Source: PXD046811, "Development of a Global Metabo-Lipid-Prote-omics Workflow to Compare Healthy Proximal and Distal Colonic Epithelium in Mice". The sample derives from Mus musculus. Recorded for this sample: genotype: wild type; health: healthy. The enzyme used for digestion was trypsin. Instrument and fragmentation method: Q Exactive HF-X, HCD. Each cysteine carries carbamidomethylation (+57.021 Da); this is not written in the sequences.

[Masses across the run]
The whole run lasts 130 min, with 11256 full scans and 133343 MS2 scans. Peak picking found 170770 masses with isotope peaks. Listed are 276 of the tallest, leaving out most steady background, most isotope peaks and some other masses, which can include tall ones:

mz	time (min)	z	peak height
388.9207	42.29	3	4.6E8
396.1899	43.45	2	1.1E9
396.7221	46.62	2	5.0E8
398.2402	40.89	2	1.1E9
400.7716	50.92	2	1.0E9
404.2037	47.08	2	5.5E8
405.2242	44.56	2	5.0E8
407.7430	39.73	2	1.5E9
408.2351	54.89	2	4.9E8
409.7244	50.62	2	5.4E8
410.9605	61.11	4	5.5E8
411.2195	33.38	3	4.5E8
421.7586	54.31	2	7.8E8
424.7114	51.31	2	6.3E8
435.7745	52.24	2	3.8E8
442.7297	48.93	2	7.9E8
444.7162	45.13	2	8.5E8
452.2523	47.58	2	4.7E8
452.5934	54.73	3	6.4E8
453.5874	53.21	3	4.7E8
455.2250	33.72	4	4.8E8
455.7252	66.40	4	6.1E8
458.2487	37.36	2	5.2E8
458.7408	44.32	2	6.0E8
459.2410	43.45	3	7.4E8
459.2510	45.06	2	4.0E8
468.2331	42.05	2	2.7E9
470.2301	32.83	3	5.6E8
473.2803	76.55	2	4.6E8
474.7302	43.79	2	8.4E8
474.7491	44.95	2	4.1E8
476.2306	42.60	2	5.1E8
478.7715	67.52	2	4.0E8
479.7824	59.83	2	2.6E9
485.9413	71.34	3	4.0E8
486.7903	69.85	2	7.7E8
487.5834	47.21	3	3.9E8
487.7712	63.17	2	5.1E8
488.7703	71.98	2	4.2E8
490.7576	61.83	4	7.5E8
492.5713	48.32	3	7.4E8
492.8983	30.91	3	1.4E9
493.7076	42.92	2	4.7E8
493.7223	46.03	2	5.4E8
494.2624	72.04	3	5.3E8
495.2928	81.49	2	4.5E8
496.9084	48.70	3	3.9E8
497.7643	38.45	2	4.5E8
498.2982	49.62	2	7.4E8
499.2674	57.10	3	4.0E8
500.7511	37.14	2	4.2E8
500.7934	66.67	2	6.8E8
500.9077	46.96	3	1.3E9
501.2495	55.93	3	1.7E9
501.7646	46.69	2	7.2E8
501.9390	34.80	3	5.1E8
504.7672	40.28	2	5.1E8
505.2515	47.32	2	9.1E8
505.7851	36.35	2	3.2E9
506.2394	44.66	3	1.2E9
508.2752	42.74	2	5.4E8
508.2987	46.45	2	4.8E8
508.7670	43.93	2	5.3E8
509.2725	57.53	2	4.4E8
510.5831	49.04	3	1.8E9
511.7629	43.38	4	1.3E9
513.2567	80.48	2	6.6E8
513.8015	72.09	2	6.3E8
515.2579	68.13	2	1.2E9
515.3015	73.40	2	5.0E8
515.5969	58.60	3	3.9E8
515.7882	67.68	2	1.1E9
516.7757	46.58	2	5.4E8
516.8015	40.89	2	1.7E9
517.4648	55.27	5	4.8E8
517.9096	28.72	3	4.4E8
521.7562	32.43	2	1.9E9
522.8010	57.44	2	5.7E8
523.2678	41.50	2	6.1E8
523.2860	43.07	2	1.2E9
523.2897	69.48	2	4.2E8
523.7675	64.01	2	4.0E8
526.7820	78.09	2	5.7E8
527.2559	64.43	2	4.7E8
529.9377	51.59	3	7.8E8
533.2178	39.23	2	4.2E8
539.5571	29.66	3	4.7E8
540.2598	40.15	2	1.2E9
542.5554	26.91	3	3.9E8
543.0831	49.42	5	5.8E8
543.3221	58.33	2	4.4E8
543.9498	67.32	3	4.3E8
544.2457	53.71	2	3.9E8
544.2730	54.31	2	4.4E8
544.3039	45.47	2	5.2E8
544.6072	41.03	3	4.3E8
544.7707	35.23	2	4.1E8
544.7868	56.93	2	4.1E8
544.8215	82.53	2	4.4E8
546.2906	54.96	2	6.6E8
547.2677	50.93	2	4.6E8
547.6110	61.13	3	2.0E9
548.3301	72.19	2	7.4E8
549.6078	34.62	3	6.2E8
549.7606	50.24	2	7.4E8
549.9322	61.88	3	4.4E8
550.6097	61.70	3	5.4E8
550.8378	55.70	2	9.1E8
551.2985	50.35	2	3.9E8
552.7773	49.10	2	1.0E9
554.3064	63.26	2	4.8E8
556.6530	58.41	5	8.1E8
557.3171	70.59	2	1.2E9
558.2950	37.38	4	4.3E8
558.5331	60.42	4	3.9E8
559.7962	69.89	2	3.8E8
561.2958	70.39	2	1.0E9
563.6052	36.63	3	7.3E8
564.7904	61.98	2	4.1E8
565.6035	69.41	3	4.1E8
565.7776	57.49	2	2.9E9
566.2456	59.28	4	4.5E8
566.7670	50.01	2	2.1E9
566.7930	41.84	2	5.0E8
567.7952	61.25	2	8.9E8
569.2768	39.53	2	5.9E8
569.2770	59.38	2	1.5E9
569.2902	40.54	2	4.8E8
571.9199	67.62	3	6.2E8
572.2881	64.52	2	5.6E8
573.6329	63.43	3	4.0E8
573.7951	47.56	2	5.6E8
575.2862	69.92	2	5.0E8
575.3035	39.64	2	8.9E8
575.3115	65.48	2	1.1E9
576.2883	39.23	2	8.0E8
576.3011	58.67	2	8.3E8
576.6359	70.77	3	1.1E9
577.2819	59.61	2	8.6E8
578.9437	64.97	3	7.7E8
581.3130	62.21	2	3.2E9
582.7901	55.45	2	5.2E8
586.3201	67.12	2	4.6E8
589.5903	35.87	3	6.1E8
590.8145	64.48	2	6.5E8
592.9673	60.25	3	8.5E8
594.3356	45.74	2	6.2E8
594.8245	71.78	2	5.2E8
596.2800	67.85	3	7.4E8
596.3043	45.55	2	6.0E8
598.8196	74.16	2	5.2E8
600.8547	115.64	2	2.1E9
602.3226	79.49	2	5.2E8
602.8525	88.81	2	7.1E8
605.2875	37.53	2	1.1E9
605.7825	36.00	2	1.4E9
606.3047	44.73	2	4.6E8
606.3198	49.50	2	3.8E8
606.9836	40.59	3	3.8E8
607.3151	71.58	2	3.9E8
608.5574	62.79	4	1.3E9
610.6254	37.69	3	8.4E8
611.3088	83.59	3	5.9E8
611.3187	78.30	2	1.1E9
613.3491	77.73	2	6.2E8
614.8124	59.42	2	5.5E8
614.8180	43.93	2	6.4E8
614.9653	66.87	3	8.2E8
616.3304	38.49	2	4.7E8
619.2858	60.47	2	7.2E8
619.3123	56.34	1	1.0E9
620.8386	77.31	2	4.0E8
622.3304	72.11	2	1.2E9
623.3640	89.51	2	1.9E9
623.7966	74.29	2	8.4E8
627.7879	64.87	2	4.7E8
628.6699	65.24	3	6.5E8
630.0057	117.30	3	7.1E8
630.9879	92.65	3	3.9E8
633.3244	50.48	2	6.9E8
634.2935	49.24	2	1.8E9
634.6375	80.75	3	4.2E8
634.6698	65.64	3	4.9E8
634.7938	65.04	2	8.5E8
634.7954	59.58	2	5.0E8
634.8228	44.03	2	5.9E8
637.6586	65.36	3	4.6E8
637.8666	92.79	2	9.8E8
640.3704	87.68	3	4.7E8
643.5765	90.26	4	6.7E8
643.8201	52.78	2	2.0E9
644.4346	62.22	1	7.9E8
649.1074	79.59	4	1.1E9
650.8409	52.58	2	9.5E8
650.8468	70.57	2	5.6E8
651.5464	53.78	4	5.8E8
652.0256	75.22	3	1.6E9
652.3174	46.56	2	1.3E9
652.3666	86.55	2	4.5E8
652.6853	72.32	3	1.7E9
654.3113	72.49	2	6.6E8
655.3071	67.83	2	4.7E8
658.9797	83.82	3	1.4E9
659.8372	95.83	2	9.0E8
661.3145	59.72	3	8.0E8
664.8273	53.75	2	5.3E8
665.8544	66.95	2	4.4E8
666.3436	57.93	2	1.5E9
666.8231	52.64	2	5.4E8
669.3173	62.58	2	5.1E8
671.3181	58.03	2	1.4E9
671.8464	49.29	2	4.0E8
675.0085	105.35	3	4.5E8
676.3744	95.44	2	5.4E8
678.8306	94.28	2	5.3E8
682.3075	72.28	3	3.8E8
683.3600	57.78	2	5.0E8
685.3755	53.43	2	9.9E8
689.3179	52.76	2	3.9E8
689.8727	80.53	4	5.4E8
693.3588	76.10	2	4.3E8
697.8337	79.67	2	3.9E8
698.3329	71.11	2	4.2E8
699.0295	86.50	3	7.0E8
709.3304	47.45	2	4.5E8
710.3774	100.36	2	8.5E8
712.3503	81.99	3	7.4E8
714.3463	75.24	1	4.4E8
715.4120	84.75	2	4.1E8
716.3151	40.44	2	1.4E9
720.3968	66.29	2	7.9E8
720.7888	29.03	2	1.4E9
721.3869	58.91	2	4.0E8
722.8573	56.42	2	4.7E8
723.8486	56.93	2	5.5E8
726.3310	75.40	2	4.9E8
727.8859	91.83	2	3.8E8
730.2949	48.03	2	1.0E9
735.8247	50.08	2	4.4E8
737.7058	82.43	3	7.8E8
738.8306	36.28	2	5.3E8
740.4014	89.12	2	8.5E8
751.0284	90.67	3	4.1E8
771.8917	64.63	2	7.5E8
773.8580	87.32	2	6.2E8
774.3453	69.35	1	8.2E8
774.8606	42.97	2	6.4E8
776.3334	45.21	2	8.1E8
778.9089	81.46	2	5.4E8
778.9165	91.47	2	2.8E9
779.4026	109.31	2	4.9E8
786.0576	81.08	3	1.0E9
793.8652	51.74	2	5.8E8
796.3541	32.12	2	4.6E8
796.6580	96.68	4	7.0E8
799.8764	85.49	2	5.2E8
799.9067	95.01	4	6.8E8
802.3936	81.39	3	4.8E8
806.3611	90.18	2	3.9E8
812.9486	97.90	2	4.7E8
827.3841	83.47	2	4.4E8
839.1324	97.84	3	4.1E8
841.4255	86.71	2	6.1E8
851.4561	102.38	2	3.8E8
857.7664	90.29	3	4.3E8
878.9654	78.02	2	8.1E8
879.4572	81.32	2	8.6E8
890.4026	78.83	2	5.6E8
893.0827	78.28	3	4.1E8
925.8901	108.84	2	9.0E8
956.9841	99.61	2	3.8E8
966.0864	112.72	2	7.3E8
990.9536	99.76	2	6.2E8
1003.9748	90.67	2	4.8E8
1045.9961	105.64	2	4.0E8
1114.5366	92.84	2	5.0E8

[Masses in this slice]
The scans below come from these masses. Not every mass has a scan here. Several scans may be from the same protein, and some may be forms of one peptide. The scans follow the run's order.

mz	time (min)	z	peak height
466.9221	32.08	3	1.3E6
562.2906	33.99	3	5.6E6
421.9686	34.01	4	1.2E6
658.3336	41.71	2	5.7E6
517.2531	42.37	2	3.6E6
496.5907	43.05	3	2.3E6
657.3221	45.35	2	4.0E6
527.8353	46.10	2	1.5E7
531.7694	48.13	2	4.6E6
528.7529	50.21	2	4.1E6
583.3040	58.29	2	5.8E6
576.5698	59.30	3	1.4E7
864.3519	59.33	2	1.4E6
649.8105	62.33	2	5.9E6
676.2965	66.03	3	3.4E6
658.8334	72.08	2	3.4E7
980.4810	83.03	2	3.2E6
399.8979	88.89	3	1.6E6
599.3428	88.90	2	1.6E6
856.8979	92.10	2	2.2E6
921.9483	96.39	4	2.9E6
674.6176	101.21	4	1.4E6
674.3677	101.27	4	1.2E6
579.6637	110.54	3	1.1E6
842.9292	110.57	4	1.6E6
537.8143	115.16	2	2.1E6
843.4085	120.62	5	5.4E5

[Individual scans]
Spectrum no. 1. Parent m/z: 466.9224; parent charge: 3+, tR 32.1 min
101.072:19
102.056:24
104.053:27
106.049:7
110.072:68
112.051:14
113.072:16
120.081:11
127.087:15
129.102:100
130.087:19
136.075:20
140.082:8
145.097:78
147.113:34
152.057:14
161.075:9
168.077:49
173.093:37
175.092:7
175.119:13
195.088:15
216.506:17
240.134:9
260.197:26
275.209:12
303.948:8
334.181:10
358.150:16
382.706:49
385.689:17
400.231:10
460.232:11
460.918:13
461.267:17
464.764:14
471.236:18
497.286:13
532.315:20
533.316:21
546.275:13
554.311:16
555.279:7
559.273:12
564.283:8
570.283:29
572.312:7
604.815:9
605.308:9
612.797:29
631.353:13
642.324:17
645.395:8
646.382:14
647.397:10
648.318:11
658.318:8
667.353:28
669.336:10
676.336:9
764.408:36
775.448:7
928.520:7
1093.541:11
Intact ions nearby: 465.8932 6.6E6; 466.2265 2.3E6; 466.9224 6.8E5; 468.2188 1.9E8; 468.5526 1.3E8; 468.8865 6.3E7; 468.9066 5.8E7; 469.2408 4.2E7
Plausible peptides: {"HGYIPGKN[+0.9840]RDLK": 0.80, "HGYIPGKNR[+0.9840]DLK": 0.10}
The site of the modification is ambiguous.
Protein: Coronin-1C (Coro1c, Q9WUM4)
Interpreted peaks (best match):
Imm-H: 110.072
y1-H2O: 129.102
y1-NH3: 130.087
Imm-Y: 136.075
y1: 147.113
b2: 195.088
y2: 260.197
b3: 358.150
KN[+0.9840]R internal: 400.231
p-H2O+++: 460.918
y8++: 464.764
b4: 471.236
b10++: 570.283
y11++: 631.353
PGKN[+0.9840]RD internal: 669.336
y8: 928.520

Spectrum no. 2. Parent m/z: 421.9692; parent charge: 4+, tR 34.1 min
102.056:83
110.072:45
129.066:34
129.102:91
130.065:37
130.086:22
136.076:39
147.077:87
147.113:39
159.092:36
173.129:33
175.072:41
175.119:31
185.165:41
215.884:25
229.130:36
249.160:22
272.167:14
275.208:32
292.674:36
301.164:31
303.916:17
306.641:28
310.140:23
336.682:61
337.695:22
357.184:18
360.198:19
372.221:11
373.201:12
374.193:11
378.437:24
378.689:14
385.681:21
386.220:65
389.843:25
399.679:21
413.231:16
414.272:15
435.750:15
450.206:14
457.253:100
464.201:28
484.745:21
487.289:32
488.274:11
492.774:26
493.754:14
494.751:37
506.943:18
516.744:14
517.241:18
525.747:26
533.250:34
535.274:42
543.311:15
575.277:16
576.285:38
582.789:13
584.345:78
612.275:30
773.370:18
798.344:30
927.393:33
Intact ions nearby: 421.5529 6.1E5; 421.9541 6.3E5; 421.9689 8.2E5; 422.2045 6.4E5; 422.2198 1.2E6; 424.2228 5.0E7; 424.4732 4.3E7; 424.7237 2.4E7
Plausible peptides: {"HIVNHAVVNEDPNAR": 0.99}
Protein: Kinesin family member 13B (Kif13b, A0A286YCV9)
Interpreted peaks:
Imm-E: 102.056
Imm-H: 110.072
y1: 175.119
y4++: 229.130
b5++: 301.164
b6++: 336.682
y3: 360.198
b7++: 386.220
y7-NH3++: 399.679
b8++: 435.750
y4: 457.253
b9++: 492.774
y7-NH3: 798.344

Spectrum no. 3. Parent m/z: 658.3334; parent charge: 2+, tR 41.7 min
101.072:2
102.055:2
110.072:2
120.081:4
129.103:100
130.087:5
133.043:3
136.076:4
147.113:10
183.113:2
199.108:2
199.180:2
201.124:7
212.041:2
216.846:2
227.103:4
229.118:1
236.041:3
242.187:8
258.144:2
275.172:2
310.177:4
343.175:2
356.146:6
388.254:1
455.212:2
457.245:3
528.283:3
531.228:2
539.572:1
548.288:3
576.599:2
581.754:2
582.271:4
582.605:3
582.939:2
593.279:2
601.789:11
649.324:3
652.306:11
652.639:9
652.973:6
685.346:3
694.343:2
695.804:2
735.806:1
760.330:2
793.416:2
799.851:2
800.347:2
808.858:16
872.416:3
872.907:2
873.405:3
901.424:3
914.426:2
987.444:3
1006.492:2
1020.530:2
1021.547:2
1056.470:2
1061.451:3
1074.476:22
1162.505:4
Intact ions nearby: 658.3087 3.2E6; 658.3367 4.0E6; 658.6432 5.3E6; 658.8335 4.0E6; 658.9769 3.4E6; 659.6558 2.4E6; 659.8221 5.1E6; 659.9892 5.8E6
Plausible peptides: {"LKSDNTEAFYK": 0.99}
Protein: DnaJ homolog subfamily C member 3 (Dnajc3, Q91YW3)
Interpreted peaks:
Imm-E: 102.055
Imm-F: 120.081
y1-H2O: 129.103
y1-NH3: 130.087
Imm-Y: 136.076
y1: 147.113
b2: 242.187
y2: 310.177
y3: 457.245
y4: 528.283
y10-NH3++: 593.279
y10++: 601.789
p-H2O++: 649.324
y7: 872.416
y8: 987.444
b9: 1006.492
y9-H2O: 1056.470
y9: 1074.476

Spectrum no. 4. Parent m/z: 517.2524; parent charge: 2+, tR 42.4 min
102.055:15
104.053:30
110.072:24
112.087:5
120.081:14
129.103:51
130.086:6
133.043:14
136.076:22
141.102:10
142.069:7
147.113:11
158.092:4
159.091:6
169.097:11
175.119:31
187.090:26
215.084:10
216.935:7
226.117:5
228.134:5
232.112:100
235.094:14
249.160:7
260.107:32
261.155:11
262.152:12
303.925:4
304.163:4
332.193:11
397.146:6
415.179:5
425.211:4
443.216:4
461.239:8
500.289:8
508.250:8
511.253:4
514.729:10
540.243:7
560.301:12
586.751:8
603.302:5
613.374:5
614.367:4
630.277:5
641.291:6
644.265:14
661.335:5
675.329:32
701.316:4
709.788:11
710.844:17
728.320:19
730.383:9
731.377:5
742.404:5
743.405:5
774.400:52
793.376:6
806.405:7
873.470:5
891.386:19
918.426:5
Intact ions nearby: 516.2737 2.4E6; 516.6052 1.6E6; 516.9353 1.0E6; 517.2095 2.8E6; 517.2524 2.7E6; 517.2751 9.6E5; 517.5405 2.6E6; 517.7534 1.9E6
Plausible peptides: {"CVVDVEANK": 0.99}
Protein: Kinesin family member 13B (Kif13b, A0A286YCV9)
Interpreted peaks:
Imm-E: 102.055
y1-H2O: 129.103
y1-NH3: 130.086
a1: 133.043
y1: 147.113
a2: 232.112
b2: 260.107
y2: 261.155
y3: 332.193
VDVE internal: 443.216
y4: 461.239
p-H2O++: 508.250
y5: 560.301
y6: 675.329
y7: 774.400
y8: 873.470

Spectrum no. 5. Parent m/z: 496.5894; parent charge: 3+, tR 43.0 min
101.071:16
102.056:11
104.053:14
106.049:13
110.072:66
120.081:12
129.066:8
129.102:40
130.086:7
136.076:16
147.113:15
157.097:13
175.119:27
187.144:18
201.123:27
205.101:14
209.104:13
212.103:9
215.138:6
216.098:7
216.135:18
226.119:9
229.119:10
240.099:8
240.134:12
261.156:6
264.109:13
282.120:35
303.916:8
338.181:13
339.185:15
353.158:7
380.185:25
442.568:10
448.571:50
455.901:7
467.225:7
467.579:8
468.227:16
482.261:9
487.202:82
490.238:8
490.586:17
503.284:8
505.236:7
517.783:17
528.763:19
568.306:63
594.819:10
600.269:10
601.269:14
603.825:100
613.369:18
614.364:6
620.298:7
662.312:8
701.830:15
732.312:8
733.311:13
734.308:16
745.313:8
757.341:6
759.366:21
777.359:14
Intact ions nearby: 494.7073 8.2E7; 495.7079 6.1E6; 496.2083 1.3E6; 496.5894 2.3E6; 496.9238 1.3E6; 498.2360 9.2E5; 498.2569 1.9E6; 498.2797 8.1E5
Plausible peptides: {"SGHATAMGTFVRPR": 0.90}
Protein: Succinate dehydrogenase assembly factor 1, mitochondrial (Sdhaf1, Q3U276)
Interpreted peaks:
Imm-M: 104.053
Imm-H: 110.072
Imm-F: 120.081
y1: 175.119
b3-H2O: 264.109
b3: 282.120
b4: 353.158
y12+++: 448.571
y13+++: 467.579
y8++: 482.261
p-H2O+++: 490.586
y9++: 517.783
y10++: 568.306
y11-H2O++: 594.819
y11++: 603.825

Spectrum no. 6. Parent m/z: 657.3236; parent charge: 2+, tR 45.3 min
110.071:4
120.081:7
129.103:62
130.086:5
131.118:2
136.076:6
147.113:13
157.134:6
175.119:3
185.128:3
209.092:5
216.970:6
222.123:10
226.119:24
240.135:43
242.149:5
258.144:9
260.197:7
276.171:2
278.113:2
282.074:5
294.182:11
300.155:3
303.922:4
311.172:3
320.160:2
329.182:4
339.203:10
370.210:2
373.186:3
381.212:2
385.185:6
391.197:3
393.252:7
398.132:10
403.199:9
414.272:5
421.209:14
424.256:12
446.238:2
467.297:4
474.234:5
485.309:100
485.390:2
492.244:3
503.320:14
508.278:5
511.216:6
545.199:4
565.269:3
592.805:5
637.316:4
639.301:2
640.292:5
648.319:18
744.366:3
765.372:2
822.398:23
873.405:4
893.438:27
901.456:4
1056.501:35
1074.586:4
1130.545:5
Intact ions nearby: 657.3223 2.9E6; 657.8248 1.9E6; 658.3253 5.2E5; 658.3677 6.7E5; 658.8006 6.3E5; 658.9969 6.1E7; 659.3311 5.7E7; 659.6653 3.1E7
Plausible peptides: {"EKYAGQEDVFK": 0.99}
Protein: Kinesin family member 13B (Kif13b, A0A286YCV9)
Interpreted peaks:
Imm-F: 120.081
y1-H2O: 129.103
y1-NH3: 130.086
Imm-Y: 136.076
y1: 147.113
b2-H2O: 240.135
b2: 258.144
y2-H2O: 276.171
y2: 294.182
y3: 393.252
b3-H2O: 403.199
b3: 421.209
b4-H2O: 474.234
b4: 492.244
y4: 508.278
y10++: 592.805
y5: 637.316
p-H2O++: 648.319
y6: 765.372
y7: 822.398
y8: 893.438
y9: 1056.501

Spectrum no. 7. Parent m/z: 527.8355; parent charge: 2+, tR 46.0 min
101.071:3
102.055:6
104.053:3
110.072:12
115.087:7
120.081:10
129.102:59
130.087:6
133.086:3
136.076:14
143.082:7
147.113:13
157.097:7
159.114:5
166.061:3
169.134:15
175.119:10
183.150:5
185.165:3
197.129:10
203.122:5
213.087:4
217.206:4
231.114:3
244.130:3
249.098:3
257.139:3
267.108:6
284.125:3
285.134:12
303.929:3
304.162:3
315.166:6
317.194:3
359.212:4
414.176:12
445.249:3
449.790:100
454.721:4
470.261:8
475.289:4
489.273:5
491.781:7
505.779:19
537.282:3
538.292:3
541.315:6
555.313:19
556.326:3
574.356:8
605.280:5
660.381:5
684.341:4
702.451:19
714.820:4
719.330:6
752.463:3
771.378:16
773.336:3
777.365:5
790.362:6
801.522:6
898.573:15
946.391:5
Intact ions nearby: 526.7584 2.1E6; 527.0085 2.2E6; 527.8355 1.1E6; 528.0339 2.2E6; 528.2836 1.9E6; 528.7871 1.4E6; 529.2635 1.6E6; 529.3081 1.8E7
Plausible peptides: {"GVPVKVTNIK": 0.99}
Protein: Argininosuccinate synthase (Ass1, P16460)
Interpreted peaks:
a2: 129.102
y1-NH3: 130.087
y1: 147.113
b2: 157.097
VP-CO internal: 169.134
VP internal: 197.129
VTN internal: 315.166
y8++: 449.790
y4: 475.289
y5: 574.356
y6: 702.451
y7: 801.522
y8: 898.573

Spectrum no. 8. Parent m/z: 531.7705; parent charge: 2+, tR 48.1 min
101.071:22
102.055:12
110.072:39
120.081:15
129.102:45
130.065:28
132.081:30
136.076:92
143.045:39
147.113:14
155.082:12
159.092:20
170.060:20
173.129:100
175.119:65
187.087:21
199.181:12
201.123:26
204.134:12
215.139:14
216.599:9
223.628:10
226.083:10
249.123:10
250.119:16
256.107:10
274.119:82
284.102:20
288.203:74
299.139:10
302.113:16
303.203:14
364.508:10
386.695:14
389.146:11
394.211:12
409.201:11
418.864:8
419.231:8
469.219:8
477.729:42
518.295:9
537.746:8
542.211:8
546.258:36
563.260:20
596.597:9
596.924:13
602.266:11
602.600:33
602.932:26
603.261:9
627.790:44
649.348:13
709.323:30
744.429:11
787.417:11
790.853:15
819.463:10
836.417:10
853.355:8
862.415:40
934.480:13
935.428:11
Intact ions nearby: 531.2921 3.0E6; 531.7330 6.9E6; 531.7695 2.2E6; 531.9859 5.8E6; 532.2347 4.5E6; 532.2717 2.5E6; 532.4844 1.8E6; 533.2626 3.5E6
Plausible peptides: {"SLDEESVVGK": 0.90}
Protein: Phospholipid scramblase 1 (Plscr1, Q9JJ00)
Interpreted peaks:
Imm-E: 102.055
y1-H2O: 129.102
y1: 147.113
a2: 173.129
b2: 201.123
y2: 204.134
y3: 303.203
y8: 862.415

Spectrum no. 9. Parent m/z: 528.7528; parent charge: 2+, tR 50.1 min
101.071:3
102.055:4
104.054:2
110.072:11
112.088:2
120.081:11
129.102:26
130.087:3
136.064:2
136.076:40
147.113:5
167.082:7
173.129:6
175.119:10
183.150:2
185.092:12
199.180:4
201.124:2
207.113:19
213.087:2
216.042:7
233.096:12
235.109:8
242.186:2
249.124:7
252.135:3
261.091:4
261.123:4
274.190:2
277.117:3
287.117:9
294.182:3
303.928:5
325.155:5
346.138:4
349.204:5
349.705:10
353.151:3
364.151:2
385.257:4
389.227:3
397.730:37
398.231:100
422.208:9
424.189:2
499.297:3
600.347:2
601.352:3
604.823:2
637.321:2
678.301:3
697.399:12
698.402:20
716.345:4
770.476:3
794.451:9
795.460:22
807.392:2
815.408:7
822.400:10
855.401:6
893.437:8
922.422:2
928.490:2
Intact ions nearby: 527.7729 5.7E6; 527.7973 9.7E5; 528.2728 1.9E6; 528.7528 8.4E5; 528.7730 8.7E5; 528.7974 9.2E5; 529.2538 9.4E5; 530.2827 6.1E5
Against scan 6, this peptide measures about 257.14 Da lighter. The peaks in common include scan 6's y1, y2, y5, y7 and y8. Shifted by that mass: that scan's b4 to 235.109 (b2 here).
Plausible peptides: {"YAGQEDVFK": 0.99}
Protein: Kinesin family member 13B (Kif13b, A0A286YCV9)
Interpreted peaks:
Imm-Q: 101.071
Imm-E: 102.055
Imm-F: 120.081
y1-H2O: 129.102
y1-NH3: 130.087
Imm-Y: 136.076
y1: 147.113
a2: 207.113
b2: 235.109
y2: 294.182
y5: 637.321
y7: 822.400
y8: 893.437
Probably co-isolated: EMPPTNPIR, 2+, precursor 527.77. Ions: y1 175.119, b2 261.091, y3 385.257, y4 499.297, y5 600.347, y6 697.399, y7 794.451

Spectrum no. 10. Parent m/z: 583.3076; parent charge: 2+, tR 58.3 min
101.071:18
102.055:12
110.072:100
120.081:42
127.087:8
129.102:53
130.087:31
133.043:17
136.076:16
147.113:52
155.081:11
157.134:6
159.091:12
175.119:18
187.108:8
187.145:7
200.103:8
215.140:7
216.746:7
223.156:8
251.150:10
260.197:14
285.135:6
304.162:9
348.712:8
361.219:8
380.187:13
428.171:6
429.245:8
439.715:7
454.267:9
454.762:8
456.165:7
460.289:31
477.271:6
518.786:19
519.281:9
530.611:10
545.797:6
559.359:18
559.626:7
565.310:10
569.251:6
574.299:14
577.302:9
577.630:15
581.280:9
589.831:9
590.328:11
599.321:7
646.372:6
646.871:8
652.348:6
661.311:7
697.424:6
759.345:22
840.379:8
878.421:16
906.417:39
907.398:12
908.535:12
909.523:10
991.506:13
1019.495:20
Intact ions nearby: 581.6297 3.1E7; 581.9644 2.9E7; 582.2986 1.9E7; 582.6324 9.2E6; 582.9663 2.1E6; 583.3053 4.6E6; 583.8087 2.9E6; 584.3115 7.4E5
Plausible peptides: {"ELRAECFIK": 0.99}
Protein: DnaJ homolog subfamily C member 3 (Dnajc3, Q91YW3)
Interpreted peaks:
a1: 102.055
Imm-F: 120.081
y1-H2O: 129.102
y1-NH3: 130.087
Imm-C(cam): 133.043
y1: 147.113
a2: 215.140
y2: 260.197
y8++: 518.786
p-H2O++: 574.299
b5: 599.321
b6: 759.345
a7: 878.421
b7: 906.417
a8: 991.506
b8: 1019.495

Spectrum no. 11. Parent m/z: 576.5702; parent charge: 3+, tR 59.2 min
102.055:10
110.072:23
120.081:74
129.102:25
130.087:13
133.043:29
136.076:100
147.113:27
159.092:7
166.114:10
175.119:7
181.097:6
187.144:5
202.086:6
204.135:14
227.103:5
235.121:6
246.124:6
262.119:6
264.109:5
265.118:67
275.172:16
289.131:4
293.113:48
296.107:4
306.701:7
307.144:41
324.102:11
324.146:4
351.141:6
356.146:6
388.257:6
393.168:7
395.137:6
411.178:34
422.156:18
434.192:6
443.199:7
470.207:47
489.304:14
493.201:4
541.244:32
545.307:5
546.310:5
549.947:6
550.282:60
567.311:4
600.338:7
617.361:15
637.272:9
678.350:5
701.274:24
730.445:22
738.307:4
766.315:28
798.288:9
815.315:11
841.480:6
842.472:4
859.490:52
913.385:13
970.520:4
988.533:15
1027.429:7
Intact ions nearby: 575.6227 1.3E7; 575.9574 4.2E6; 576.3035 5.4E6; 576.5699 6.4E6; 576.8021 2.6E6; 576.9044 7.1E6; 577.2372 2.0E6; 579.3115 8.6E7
Plausible peptides: {"SWHPEEFNCAYCK": 0.99}
Protein: LIM domain-binding protein 3 (Ldb3, Q9JKS4)
Interpreted peaks:
Imm-E: 102.055
Imm-H: 110.072
Imm-F: 120.081
y1-H2O: 129.102
y1-NH3: 130.087
Imm-C(cam): 133.043
Imm-Y: 136.076
y1: 147.113
Imm-W: 159.092
PE internal: 227.103
HP internal: 235.121
a2: 246.124
FN internal: 262.119
y2-H2O: 289.131
YC-CO internal: 296.107
y2: 307.144
YC internal: 324.102
WH internal: 324.146
y5++: 351.141
PEE internal: 356.146
b3-H2O: 393.168
CAY internal: 395.137
b3: 411.178
y3: 470.207
HPEE internal: 493.201
y4: 541.244
b5: 637.272
y5: 701.274
b6: 766.315
y6-NH3: 798.288
y6: 815.315
b7: 913.385
b8: 1027.429

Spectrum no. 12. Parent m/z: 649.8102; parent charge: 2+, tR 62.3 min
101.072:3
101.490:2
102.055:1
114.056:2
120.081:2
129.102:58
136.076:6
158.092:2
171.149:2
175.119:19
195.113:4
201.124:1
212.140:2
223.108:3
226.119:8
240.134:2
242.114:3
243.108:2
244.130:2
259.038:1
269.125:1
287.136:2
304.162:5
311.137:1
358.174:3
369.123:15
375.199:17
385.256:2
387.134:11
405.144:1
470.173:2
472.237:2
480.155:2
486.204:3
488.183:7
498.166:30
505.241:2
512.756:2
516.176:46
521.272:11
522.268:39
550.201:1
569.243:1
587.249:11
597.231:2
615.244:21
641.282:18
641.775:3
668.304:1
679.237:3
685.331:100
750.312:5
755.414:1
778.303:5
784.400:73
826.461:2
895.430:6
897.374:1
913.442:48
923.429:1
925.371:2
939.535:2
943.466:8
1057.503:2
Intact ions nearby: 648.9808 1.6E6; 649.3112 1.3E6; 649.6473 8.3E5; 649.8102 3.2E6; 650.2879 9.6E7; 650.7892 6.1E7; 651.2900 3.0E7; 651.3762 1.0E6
Plausible peptides: {"[+42.0106]-AQNPSNMEPLR": 0.90}
Protein: Sulfotransferase (Sult1a1, E9QNL5)
Interpreted peaks:
Imm-Q: 101.072
Imm-E: 102.055
b1: 114.056
y1-NH3: 158.092
y1: 175.119
b2: 242.114
y3: 385.256
y8++: 472.237
y8: 943.466
y9: 1057.503

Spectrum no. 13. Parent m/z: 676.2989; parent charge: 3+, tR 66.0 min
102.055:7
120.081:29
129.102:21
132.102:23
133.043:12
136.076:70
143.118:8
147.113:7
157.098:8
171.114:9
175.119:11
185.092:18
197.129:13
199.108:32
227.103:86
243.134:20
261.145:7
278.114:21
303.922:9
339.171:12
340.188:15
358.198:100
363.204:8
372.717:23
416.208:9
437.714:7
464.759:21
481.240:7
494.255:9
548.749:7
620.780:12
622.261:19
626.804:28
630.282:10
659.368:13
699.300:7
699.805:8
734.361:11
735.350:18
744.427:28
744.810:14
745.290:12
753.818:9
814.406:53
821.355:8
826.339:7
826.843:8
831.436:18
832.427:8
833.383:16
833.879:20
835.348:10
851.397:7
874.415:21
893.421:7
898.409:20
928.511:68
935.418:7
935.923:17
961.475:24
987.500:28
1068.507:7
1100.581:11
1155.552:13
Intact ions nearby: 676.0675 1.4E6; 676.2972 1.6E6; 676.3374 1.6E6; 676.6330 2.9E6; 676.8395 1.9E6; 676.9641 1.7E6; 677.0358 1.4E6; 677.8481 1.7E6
Plausible peptides: {"NNKNHCGIASYCSYPEI": 0.90}
Protein: Cathepsin S (Ctss, O70370)
Interpreted peaks:
Imm-E: 102.055
y1: 132.102
Imm-C(cam): 133.043
Imm-Y: 136.076
y2-H2O: 243.134
y2: 261.145
y3-H2O: 340.188
y3: 358.198
b10++: 548.749
b11++: 630.282
b13-H2O++: 744.810
b13++: 753.818
b14-H2O++: 826.339
b14-H2O++ M+1: 826.843
b14++: 835.348
Probably co-isolated: VPSGLYLGTCER, 2+, precursor 676.34. Ions: y1 175.119, b2 197.129, y5 622.261, y6 735.350, y7 898.409, y10 1155.552

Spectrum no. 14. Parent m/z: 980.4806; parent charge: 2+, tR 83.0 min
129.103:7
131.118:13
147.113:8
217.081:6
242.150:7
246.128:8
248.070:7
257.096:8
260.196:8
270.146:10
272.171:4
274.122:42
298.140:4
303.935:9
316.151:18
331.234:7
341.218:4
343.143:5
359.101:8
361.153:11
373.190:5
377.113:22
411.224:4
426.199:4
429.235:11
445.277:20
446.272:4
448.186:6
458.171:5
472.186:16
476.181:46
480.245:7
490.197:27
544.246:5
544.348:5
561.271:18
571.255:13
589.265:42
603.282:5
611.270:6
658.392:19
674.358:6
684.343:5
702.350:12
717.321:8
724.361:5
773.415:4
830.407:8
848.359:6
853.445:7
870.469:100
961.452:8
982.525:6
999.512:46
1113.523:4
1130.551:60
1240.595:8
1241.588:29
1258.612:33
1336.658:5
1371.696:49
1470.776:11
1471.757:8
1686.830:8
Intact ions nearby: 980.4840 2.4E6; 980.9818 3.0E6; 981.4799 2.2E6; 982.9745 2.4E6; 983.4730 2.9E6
Plausible peptides: {"ICSEVLQMEPDNVNALK": 0.99}
Protein: DnaJ homolog subfamily C member 3 (Dnajc3, Q91YW3)
Interpreted peaks:
y1-H2O: 129.103
y1: 147.113
SE internal: 217.081
LQ internal: 242.150
a2: 246.128
CS internal: 248.070
y2: 260.196
b2: 274.122
SEV-H2O internal: 298.140
SEV internal: 316.151
y3: 331.234
VLQ internal: 341.218
b3-H2O: 343.143
CSE-H2O internal: 359.101
b3: 361.153
LQM internal: 373.190
CSE internal: 377.113
PDNV internal: 426.199
SEVL internal: 429.235
y4: 445.277
b4-H2O: 472.186
CSEV internal: 476.181
b4: 490.197
y5: 544.348
a5: 561.271
b5-H2O: 571.255
b5: 589.265
y6: 658.392
a6: 674.358
b6-H2O: 684.343
b6: 702.350
y7: 773.415
b7: 830.407
y8-NH3: 853.445
y8: 870.469
b8: 961.452
y9: 999.512
y10-NH3: 1113.523
y10: 1130.551
y11-H2O: 1240.595
y11-NH3: 1241.588
y11: 1258.612
y12: 1371.696
y13: 1470.776
y15: 1686.830

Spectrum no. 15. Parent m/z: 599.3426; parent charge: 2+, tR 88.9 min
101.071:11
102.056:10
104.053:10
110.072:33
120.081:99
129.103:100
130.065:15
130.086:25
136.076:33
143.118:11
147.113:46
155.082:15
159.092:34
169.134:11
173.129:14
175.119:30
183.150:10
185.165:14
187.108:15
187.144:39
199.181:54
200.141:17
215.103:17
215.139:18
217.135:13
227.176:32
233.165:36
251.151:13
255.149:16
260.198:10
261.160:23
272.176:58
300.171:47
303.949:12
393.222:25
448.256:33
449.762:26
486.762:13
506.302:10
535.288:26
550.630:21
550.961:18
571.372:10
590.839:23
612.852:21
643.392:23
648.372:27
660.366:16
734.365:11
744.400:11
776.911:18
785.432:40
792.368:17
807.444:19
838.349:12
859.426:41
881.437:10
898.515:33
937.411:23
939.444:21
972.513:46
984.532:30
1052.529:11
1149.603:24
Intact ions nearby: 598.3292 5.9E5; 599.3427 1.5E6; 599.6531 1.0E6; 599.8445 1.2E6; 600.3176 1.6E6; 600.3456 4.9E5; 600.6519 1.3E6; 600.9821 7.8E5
Plausible peptides: {"WLIHLSPGFK": 0.99}
Protein: UPF0696 protein C11orf68 homolog (Bles03, Q8VD62)
Interpreted peaks:
Imm-H: 110.072
Imm-F: 120.081
y1-H2O: 129.103
y1-NH3: 130.086
y1: 147.113
Imm-W: 159.092
a2: 272.176
b2: 300.171
y7++: 393.222
y4: 448.256
y8++: 449.762
y9++: 506.302
y5: 535.288
y6: 648.372
y7: 785.432
y8: 898.515

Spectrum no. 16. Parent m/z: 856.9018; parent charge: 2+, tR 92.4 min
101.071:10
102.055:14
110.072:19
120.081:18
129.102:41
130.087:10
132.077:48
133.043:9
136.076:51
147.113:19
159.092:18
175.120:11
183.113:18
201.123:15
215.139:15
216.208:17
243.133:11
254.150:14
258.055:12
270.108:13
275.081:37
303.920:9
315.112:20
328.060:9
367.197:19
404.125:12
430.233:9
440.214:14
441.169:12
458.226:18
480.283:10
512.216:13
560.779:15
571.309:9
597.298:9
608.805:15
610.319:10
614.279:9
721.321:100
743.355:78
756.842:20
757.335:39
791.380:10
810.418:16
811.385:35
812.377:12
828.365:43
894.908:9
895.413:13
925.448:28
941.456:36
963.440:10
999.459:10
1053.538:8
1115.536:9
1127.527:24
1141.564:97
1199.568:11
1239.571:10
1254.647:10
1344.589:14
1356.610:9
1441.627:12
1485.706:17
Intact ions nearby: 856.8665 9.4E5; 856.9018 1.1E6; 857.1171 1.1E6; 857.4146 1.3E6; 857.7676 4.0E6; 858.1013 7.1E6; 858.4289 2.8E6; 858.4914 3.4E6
Plausible peptides: {"LSAPGCWLACTSFSR": 0.99}
Protein: Proteolipid protein 2 (Plp2, Q9R1Q7)
Interpreted peaks:
Imm-F: 120.081
Imm-C(cam): 133.043
Imm-W: 159.092
y1: 175.120
b2-H2O: 183.113
b2: 201.123
b3-H2O: 254.150
PGC internal: 315.112
y5: 597.298
PGCWL internal: 614.279
y12++: 721.321
y13++: 756.842
y6: 757.335
y7: 828.365
y8: 941.456
y9: 1127.527
y11: 1344.589
y12: 1441.627

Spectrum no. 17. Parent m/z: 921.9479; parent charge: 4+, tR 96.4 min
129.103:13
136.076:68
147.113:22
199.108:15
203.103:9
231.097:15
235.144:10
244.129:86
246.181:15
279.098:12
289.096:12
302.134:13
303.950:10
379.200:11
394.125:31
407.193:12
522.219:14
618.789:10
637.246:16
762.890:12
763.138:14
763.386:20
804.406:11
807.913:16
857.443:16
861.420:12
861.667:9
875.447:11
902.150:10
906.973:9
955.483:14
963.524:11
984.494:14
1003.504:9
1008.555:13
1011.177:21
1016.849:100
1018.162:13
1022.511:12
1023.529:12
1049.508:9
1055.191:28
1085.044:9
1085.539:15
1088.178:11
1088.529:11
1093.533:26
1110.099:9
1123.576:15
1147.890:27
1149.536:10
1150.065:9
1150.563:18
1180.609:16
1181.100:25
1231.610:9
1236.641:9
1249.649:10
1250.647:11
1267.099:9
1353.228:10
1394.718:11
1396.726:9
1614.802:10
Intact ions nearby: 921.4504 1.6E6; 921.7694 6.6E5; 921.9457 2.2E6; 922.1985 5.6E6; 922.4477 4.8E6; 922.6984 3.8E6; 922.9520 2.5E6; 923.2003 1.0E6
Plausible peptides: {"SGVYDDPSCTGNVNHGVLVVGYGTLDGKDYWLVK": 0.99}
Protein: Cathepsin S (Ctss, O70370)
Interpreted peaks:
y1-H2O: 129.103
Imm-Y: 136.076
y1: 147.113
b3: 244.129
y2: 246.181
YD internal: 279.098
a4: 379.200
YDD internal: 394.125
b4: 407.193
b5: 522.219
b6: 637.246
y14++: 807.913
y15++: 857.443
y25+++: 902.150
y16++: 906.973
y26+++: 955.483
y17++: 963.524
y27+++: 984.494
y8: 1008.555
y28+++: 1016.849
y29+++: 1055.191
y30+++: 1093.533
y20++: 1110.099
y9: 1123.576
y31+++: 1147.890
y12: 1394.718
y14: 1614.802
Probably co-isolated: STGEAFVQFASQEIAEK, 2+, precursor 921.45. Ions: y7 804.406, y8 875.447, y9 1022.511, y11 1249.649

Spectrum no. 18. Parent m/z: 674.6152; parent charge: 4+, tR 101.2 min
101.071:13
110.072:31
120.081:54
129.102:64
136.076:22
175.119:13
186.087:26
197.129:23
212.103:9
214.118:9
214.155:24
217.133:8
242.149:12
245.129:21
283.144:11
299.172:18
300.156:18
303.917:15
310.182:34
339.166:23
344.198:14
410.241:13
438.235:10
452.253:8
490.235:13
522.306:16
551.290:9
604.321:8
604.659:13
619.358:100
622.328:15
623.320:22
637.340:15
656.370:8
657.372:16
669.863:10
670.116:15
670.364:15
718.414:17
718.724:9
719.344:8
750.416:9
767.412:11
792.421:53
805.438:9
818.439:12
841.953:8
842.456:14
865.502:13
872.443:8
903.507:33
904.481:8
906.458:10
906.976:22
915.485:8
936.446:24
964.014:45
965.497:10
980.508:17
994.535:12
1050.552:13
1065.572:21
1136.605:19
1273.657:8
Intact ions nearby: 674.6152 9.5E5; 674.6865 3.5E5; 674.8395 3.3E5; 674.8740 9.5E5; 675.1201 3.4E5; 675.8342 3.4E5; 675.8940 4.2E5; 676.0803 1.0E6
Plausible peptides: {"QLNVNAKPFVPNVHAAEFVPSFLR isolated at M+1": 0.50, "QLNVN[+0.9840]AKPFVPNVHAAEFVPSFLR": 0.05}
Protein: Eukaryotic peptide chain release factor GTP-binding subunit ERF3A (Gspt1, Q8R050), if the peptide is right
Interpreted peaks (best match):
a1: 101.071
Imm-H: 110.072
Imm-F: 120.081
y1: 175.119
NA internal: 186.087
VP internal: 197.129
PN internal: 212.103
NV internal: 214.118
a2: 214.155
PF-CO internal: 217.133
b2: 242.149
PF internal: 245.129
y5++: 310.182
b3-NH3: 339.166
PFV internal: 344.198
VPNV internal: 410.241
b4-NH3: 438.235
y4: 522.306
b5-H2O: 551.290
y5: 619.358
b6-H2O: 622.328
b6-NH3: 623.320
y11++: 637.340
p-H2O++++: 669.863
p-NH3++++: 670.116
p-NH3++++ M+1: 670.364
y6: 718.414
b7-H2O: 750.416
y14++: 792.421
y22+++: 818.439
y15++: 841.953
b16-NH3++: 842.456
b17-NH3++: 906.976
b17++: 915.485
y17++: 964.014
b18-NH3++: 980.508
y8: 994.535
y9: 1065.572
y10: 1136.605
y11: 1273.657

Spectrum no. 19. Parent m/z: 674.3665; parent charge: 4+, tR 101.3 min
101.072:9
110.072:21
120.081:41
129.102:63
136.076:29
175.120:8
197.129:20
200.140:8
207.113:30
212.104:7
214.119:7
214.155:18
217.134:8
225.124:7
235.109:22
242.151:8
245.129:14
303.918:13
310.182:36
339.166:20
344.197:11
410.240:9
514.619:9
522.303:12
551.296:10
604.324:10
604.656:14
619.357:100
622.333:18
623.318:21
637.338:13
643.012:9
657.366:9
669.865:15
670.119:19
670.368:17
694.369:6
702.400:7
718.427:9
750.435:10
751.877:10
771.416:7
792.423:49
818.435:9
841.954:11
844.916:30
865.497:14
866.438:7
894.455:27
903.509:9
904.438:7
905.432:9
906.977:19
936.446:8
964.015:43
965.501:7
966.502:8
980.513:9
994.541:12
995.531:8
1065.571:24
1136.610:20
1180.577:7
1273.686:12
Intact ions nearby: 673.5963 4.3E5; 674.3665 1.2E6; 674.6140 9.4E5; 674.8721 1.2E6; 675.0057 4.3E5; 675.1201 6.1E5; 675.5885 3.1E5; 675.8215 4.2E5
Plausible peptides: {"QLNVNAKPFVPNVHAAEFVPSFLR": 0.99}
Protein: Eukaryotic peptide chain release factor GTP-binding subunit ERF3A (Gspt1, Q8R050)
Interpreted peaks:
a1: 101.072
Imm-H: 110.072
Imm-F: 120.081
y1: 175.120
VP internal: 197.129
AK internal: 200.140
SF-CO internal: 207.113
PN internal: 212.104
NV internal: 214.119
a2: 214.155
PF-CO internal: 217.134
b2-NH3: 225.124
SF internal: 235.109
b2: 242.151
PF internal: 245.129
y5++: 310.182
b3-NH3: 339.166
PFV internal: 344.197
VPNV internal: 410.240
y4: 522.303
b5-H2O: 551.296
y5: 619.357
b6-H2O: 622.333
b6-NH3: 623.318
y11++: 637.338
y17+++: 643.012
p-H2O++++: 669.865
p-NH3++++: 670.119
p-NH3++++ M+1: 670.368
b13-H2O++: 702.400
y6: 718.427
b7-H2O: 750.435
b14-NH3++: 771.416
y14++: 792.423
y22+++: 818.435
y15++: 841.954
b8: 865.497
b17-NH3++: 906.977
y17++: 964.015
b18-NH3++: 980.513
y8: 994.541
b9-NH3: 995.531
y9: 1065.571
y10: 1136.610
y11: 1273.686

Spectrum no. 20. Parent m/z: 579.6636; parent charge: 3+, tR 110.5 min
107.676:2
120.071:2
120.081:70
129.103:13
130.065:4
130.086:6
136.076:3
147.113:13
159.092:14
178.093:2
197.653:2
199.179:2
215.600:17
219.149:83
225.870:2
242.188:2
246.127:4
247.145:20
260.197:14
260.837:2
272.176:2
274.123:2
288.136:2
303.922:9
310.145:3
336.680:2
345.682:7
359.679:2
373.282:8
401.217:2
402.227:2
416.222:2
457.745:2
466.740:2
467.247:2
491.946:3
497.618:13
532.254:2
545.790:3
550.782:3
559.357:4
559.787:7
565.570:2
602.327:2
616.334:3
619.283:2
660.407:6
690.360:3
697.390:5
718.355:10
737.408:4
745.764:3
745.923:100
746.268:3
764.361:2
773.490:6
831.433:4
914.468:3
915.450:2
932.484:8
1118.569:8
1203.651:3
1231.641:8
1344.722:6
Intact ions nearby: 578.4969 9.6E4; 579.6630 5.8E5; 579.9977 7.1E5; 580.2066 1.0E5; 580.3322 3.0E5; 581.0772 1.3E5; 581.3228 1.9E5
Plausible peptides: {"FVPYRDSVLTWLLK": 0.99}
Protein: Kinesin family member 13B (Kif13b, A0A286YCV9) (or a close relative)
Interpreted peaks:
Imm-F: 120.081
y1-H2O: 129.103
y1-NH3: 130.086
Imm-Y: 136.076
y1: 147.113
Imm-W: 159.092
a2: 219.149
y2-H2O: 242.188
b2: 247.145
y2: 260.197
TW internal: 288.136
y3: 373.282
LTW internal: 401.217
y12+++: 497.618
PYRD internal: 532.254
y4: 559.357
PYRDS internal: 619.283
y5: 660.407
y11++: 697.390
PYRDSV internal: 718.355
y12-NH3++: 737.408
y12++: 745.923
y6: 773.490

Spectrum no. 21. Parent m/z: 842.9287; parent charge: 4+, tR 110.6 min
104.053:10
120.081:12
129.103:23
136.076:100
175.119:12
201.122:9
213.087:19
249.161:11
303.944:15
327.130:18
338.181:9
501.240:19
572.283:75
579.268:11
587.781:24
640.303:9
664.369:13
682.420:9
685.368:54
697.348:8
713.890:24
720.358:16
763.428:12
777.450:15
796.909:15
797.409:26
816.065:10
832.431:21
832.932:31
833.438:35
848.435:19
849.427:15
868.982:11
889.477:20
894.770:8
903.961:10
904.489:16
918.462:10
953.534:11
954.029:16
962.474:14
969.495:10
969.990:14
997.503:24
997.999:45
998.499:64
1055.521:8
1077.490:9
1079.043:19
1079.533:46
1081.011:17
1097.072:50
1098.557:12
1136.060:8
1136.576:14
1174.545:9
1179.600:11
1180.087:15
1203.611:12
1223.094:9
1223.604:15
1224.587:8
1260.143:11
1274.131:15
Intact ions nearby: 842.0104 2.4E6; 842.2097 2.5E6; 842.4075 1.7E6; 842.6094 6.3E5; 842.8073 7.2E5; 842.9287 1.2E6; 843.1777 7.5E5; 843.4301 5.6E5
Plausible peptides: {"KLLAAGQLADALSQFHAAVDGDPDNYIAYYR isolated at M+2": 0.85}
Protein: DnaJ homolog subfamily C member 3 (Dnajc3, Q91YW3)
Interpreted peaks:
Imm-F: 120.081
Imm-Y: 136.076
y1: 175.119
PDN internal: 327.130
y2: 338.181
y3: 501.240
y4: 572.283
y9-NH3++: 579.268
y9++: 587.781
b7: 682.420
y5: 685.368
y6: 848.435
b26+++: 894.770
b19++: 953.534
b19++ M+1: 954.029
y7: 962.474
y8: 1077.490
b22++: 1097.072
b23-H2O++: 1136.576
y9: 1174.545
b25++: 1260.143

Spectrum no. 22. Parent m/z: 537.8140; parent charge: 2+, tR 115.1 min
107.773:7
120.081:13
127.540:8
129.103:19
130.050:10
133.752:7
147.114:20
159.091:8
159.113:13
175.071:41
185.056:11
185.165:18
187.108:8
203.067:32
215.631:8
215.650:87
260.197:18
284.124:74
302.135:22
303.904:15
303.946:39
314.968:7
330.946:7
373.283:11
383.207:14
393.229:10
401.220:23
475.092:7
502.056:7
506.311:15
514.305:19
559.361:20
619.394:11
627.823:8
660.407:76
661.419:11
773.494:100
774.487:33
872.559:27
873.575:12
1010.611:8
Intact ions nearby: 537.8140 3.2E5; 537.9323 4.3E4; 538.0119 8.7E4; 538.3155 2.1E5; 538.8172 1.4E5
Relative to scan 20, this peptide measures about 662.36 Da lighter. Recurring here: that scan's y1, y2, y3, y4, y5 and y6.
Plausible peptides: {"DSVLTWLLK": 0.99}
Protein: Kinesin family member 13B (Kif13b, A0A286YCV9) (or a close relative)
Interpreted peaks:
y1-H2O: 129.103
y1: 147.114
Imm-W: 159.091
SV-CO internal: 159.113
a2: 175.071
b2-H2O: 185.056
SV internal: 187.108
b2: 203.067
y2: 260.197
b3-H2O: 284.124
b3: 302.135
y3: 373.283
LTW-H2O internal: 383.207
LTW internal: 401.220
LTWL internal: 514.305
y4: 559.361
y5: 660.407
y6: 773.494
y7: 872.559

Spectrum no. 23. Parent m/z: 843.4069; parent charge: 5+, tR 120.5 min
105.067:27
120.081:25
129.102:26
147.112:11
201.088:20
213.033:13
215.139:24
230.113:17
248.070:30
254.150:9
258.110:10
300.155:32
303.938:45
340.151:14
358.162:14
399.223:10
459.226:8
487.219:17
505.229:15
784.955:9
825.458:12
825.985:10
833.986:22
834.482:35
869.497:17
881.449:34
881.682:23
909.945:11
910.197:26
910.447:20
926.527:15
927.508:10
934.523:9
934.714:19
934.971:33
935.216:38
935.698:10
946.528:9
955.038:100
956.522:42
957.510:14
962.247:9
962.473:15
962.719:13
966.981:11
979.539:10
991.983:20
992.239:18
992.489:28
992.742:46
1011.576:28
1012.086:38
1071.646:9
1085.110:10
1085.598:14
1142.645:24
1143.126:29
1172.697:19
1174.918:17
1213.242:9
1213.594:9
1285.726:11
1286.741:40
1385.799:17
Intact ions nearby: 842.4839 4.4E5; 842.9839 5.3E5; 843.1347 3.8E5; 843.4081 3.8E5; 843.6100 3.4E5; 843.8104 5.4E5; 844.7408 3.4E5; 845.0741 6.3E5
Plausible peptides: {"SCTQVDPEMEEKDEETKAFEAFLSNIVKPVASDIQAR isolated at M+1": 0.30, "SCTQ[+0.9840]VDPEMEEKDEETKAFEAFLSNIVKPVASDIQAR": 0.05}
The extra dalton could be deamidation or an isotope peak.
Protein: Fibronectin type-III domain-containing protein 3A (Fndc3a, Q8BX90), if the peptide is right
Interpreted peaks (best match):
Imm-F: 120.081
b2: 248.070
y9: 956.522
y18++: 979.539

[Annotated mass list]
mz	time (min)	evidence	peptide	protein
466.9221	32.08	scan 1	HGYIPGKN[+0.9840]RDLK (site uncertain)	Coro1c
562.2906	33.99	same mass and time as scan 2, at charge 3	HIVNHAVVNEDPNAR	Kif13b
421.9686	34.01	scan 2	HIVNHAVVNEDPNAR	Kif13b
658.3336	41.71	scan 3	LKSDNTEAFYK	Dnajc3
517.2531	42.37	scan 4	CVVDVEANK	Kif13b
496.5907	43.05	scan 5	SGHATAMGTFVRPR	Sdhaf1
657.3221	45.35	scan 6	EKYAGQEDVFK	Kif13b
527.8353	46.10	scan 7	GVPVKVTNIK	Ass1
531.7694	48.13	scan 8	SLDEESVVGK	Plscr1
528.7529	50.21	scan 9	YAGQEDVFK	Kif13b
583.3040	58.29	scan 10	ELRAECFIK	Dnajc3
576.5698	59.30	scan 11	SWHPEEFNCAYCK	Ldb3
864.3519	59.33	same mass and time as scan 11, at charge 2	SWHPEEFNCAYCK	Ldb3
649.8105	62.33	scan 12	[+42.0106]-AQNPSNMEPLR	Sult1a1
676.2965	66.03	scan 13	NNKNHCGIASYCSYPEI	Ctss
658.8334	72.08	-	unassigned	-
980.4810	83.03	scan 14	ICSEVLQMEPDNVNALK	Dnajc3
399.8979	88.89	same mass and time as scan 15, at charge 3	WLIHLSPGFK	Bles03
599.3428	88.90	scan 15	WLIHLSPGFK	Bles03
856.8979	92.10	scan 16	LSAPGCWLACTSFSR	Plp2
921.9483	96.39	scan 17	SGVYDDPSCTGNVNHGVLVVGYGTLDGKDYWLVK	Ctss
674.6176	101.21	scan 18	QLNVNAKPFVPNVHAAEFVPSFLR isolated at M+1 (uncertain)	Gspt1, if the peptide is right
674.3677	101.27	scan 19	QLNVNAKPFVPNVHAAEFVPSFLR	Gspt1
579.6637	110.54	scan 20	FVPYRDSVLTWLLK	Kif13b (or a close relative)
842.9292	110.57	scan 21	KLLAAGQLADALSQFHAAVDGDPDNYIAYYR isolated at M+2	Dnajc3
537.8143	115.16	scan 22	DSVLTWLLK	Kif13b (or a close relative)
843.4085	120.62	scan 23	SCTQVDPEMEEKDEETKAFEAFLSNIVKPVASDIQAR isolated at M+1 (only a guess)	Fndc3a, if the peptide is right

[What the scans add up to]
- Scans 2, 4, 6, 9, 20 and 22: 6 peptides of Kinesin family member 13B (Kif13b, A0A286YCV9). These scans cover residues 26-34, 71-81, 302-315 and 352-366 of its 1847 residues. 2 of the peptides could also come from a close relative.
- Scans 3, 10, 14 and 21: 4 peptides of DnaJ homolog subfamily C member 3 (Dnajc3, Q91YW3). These scans cover residues 46-76, 192-200, 217-227 and 328-344 of its 504 residues.
- Scans 13 and 17: 2 peptides of Cathepsin S (Ctss, O70370). These scans cover residues 273-306 and 324-340 of its 340 residues.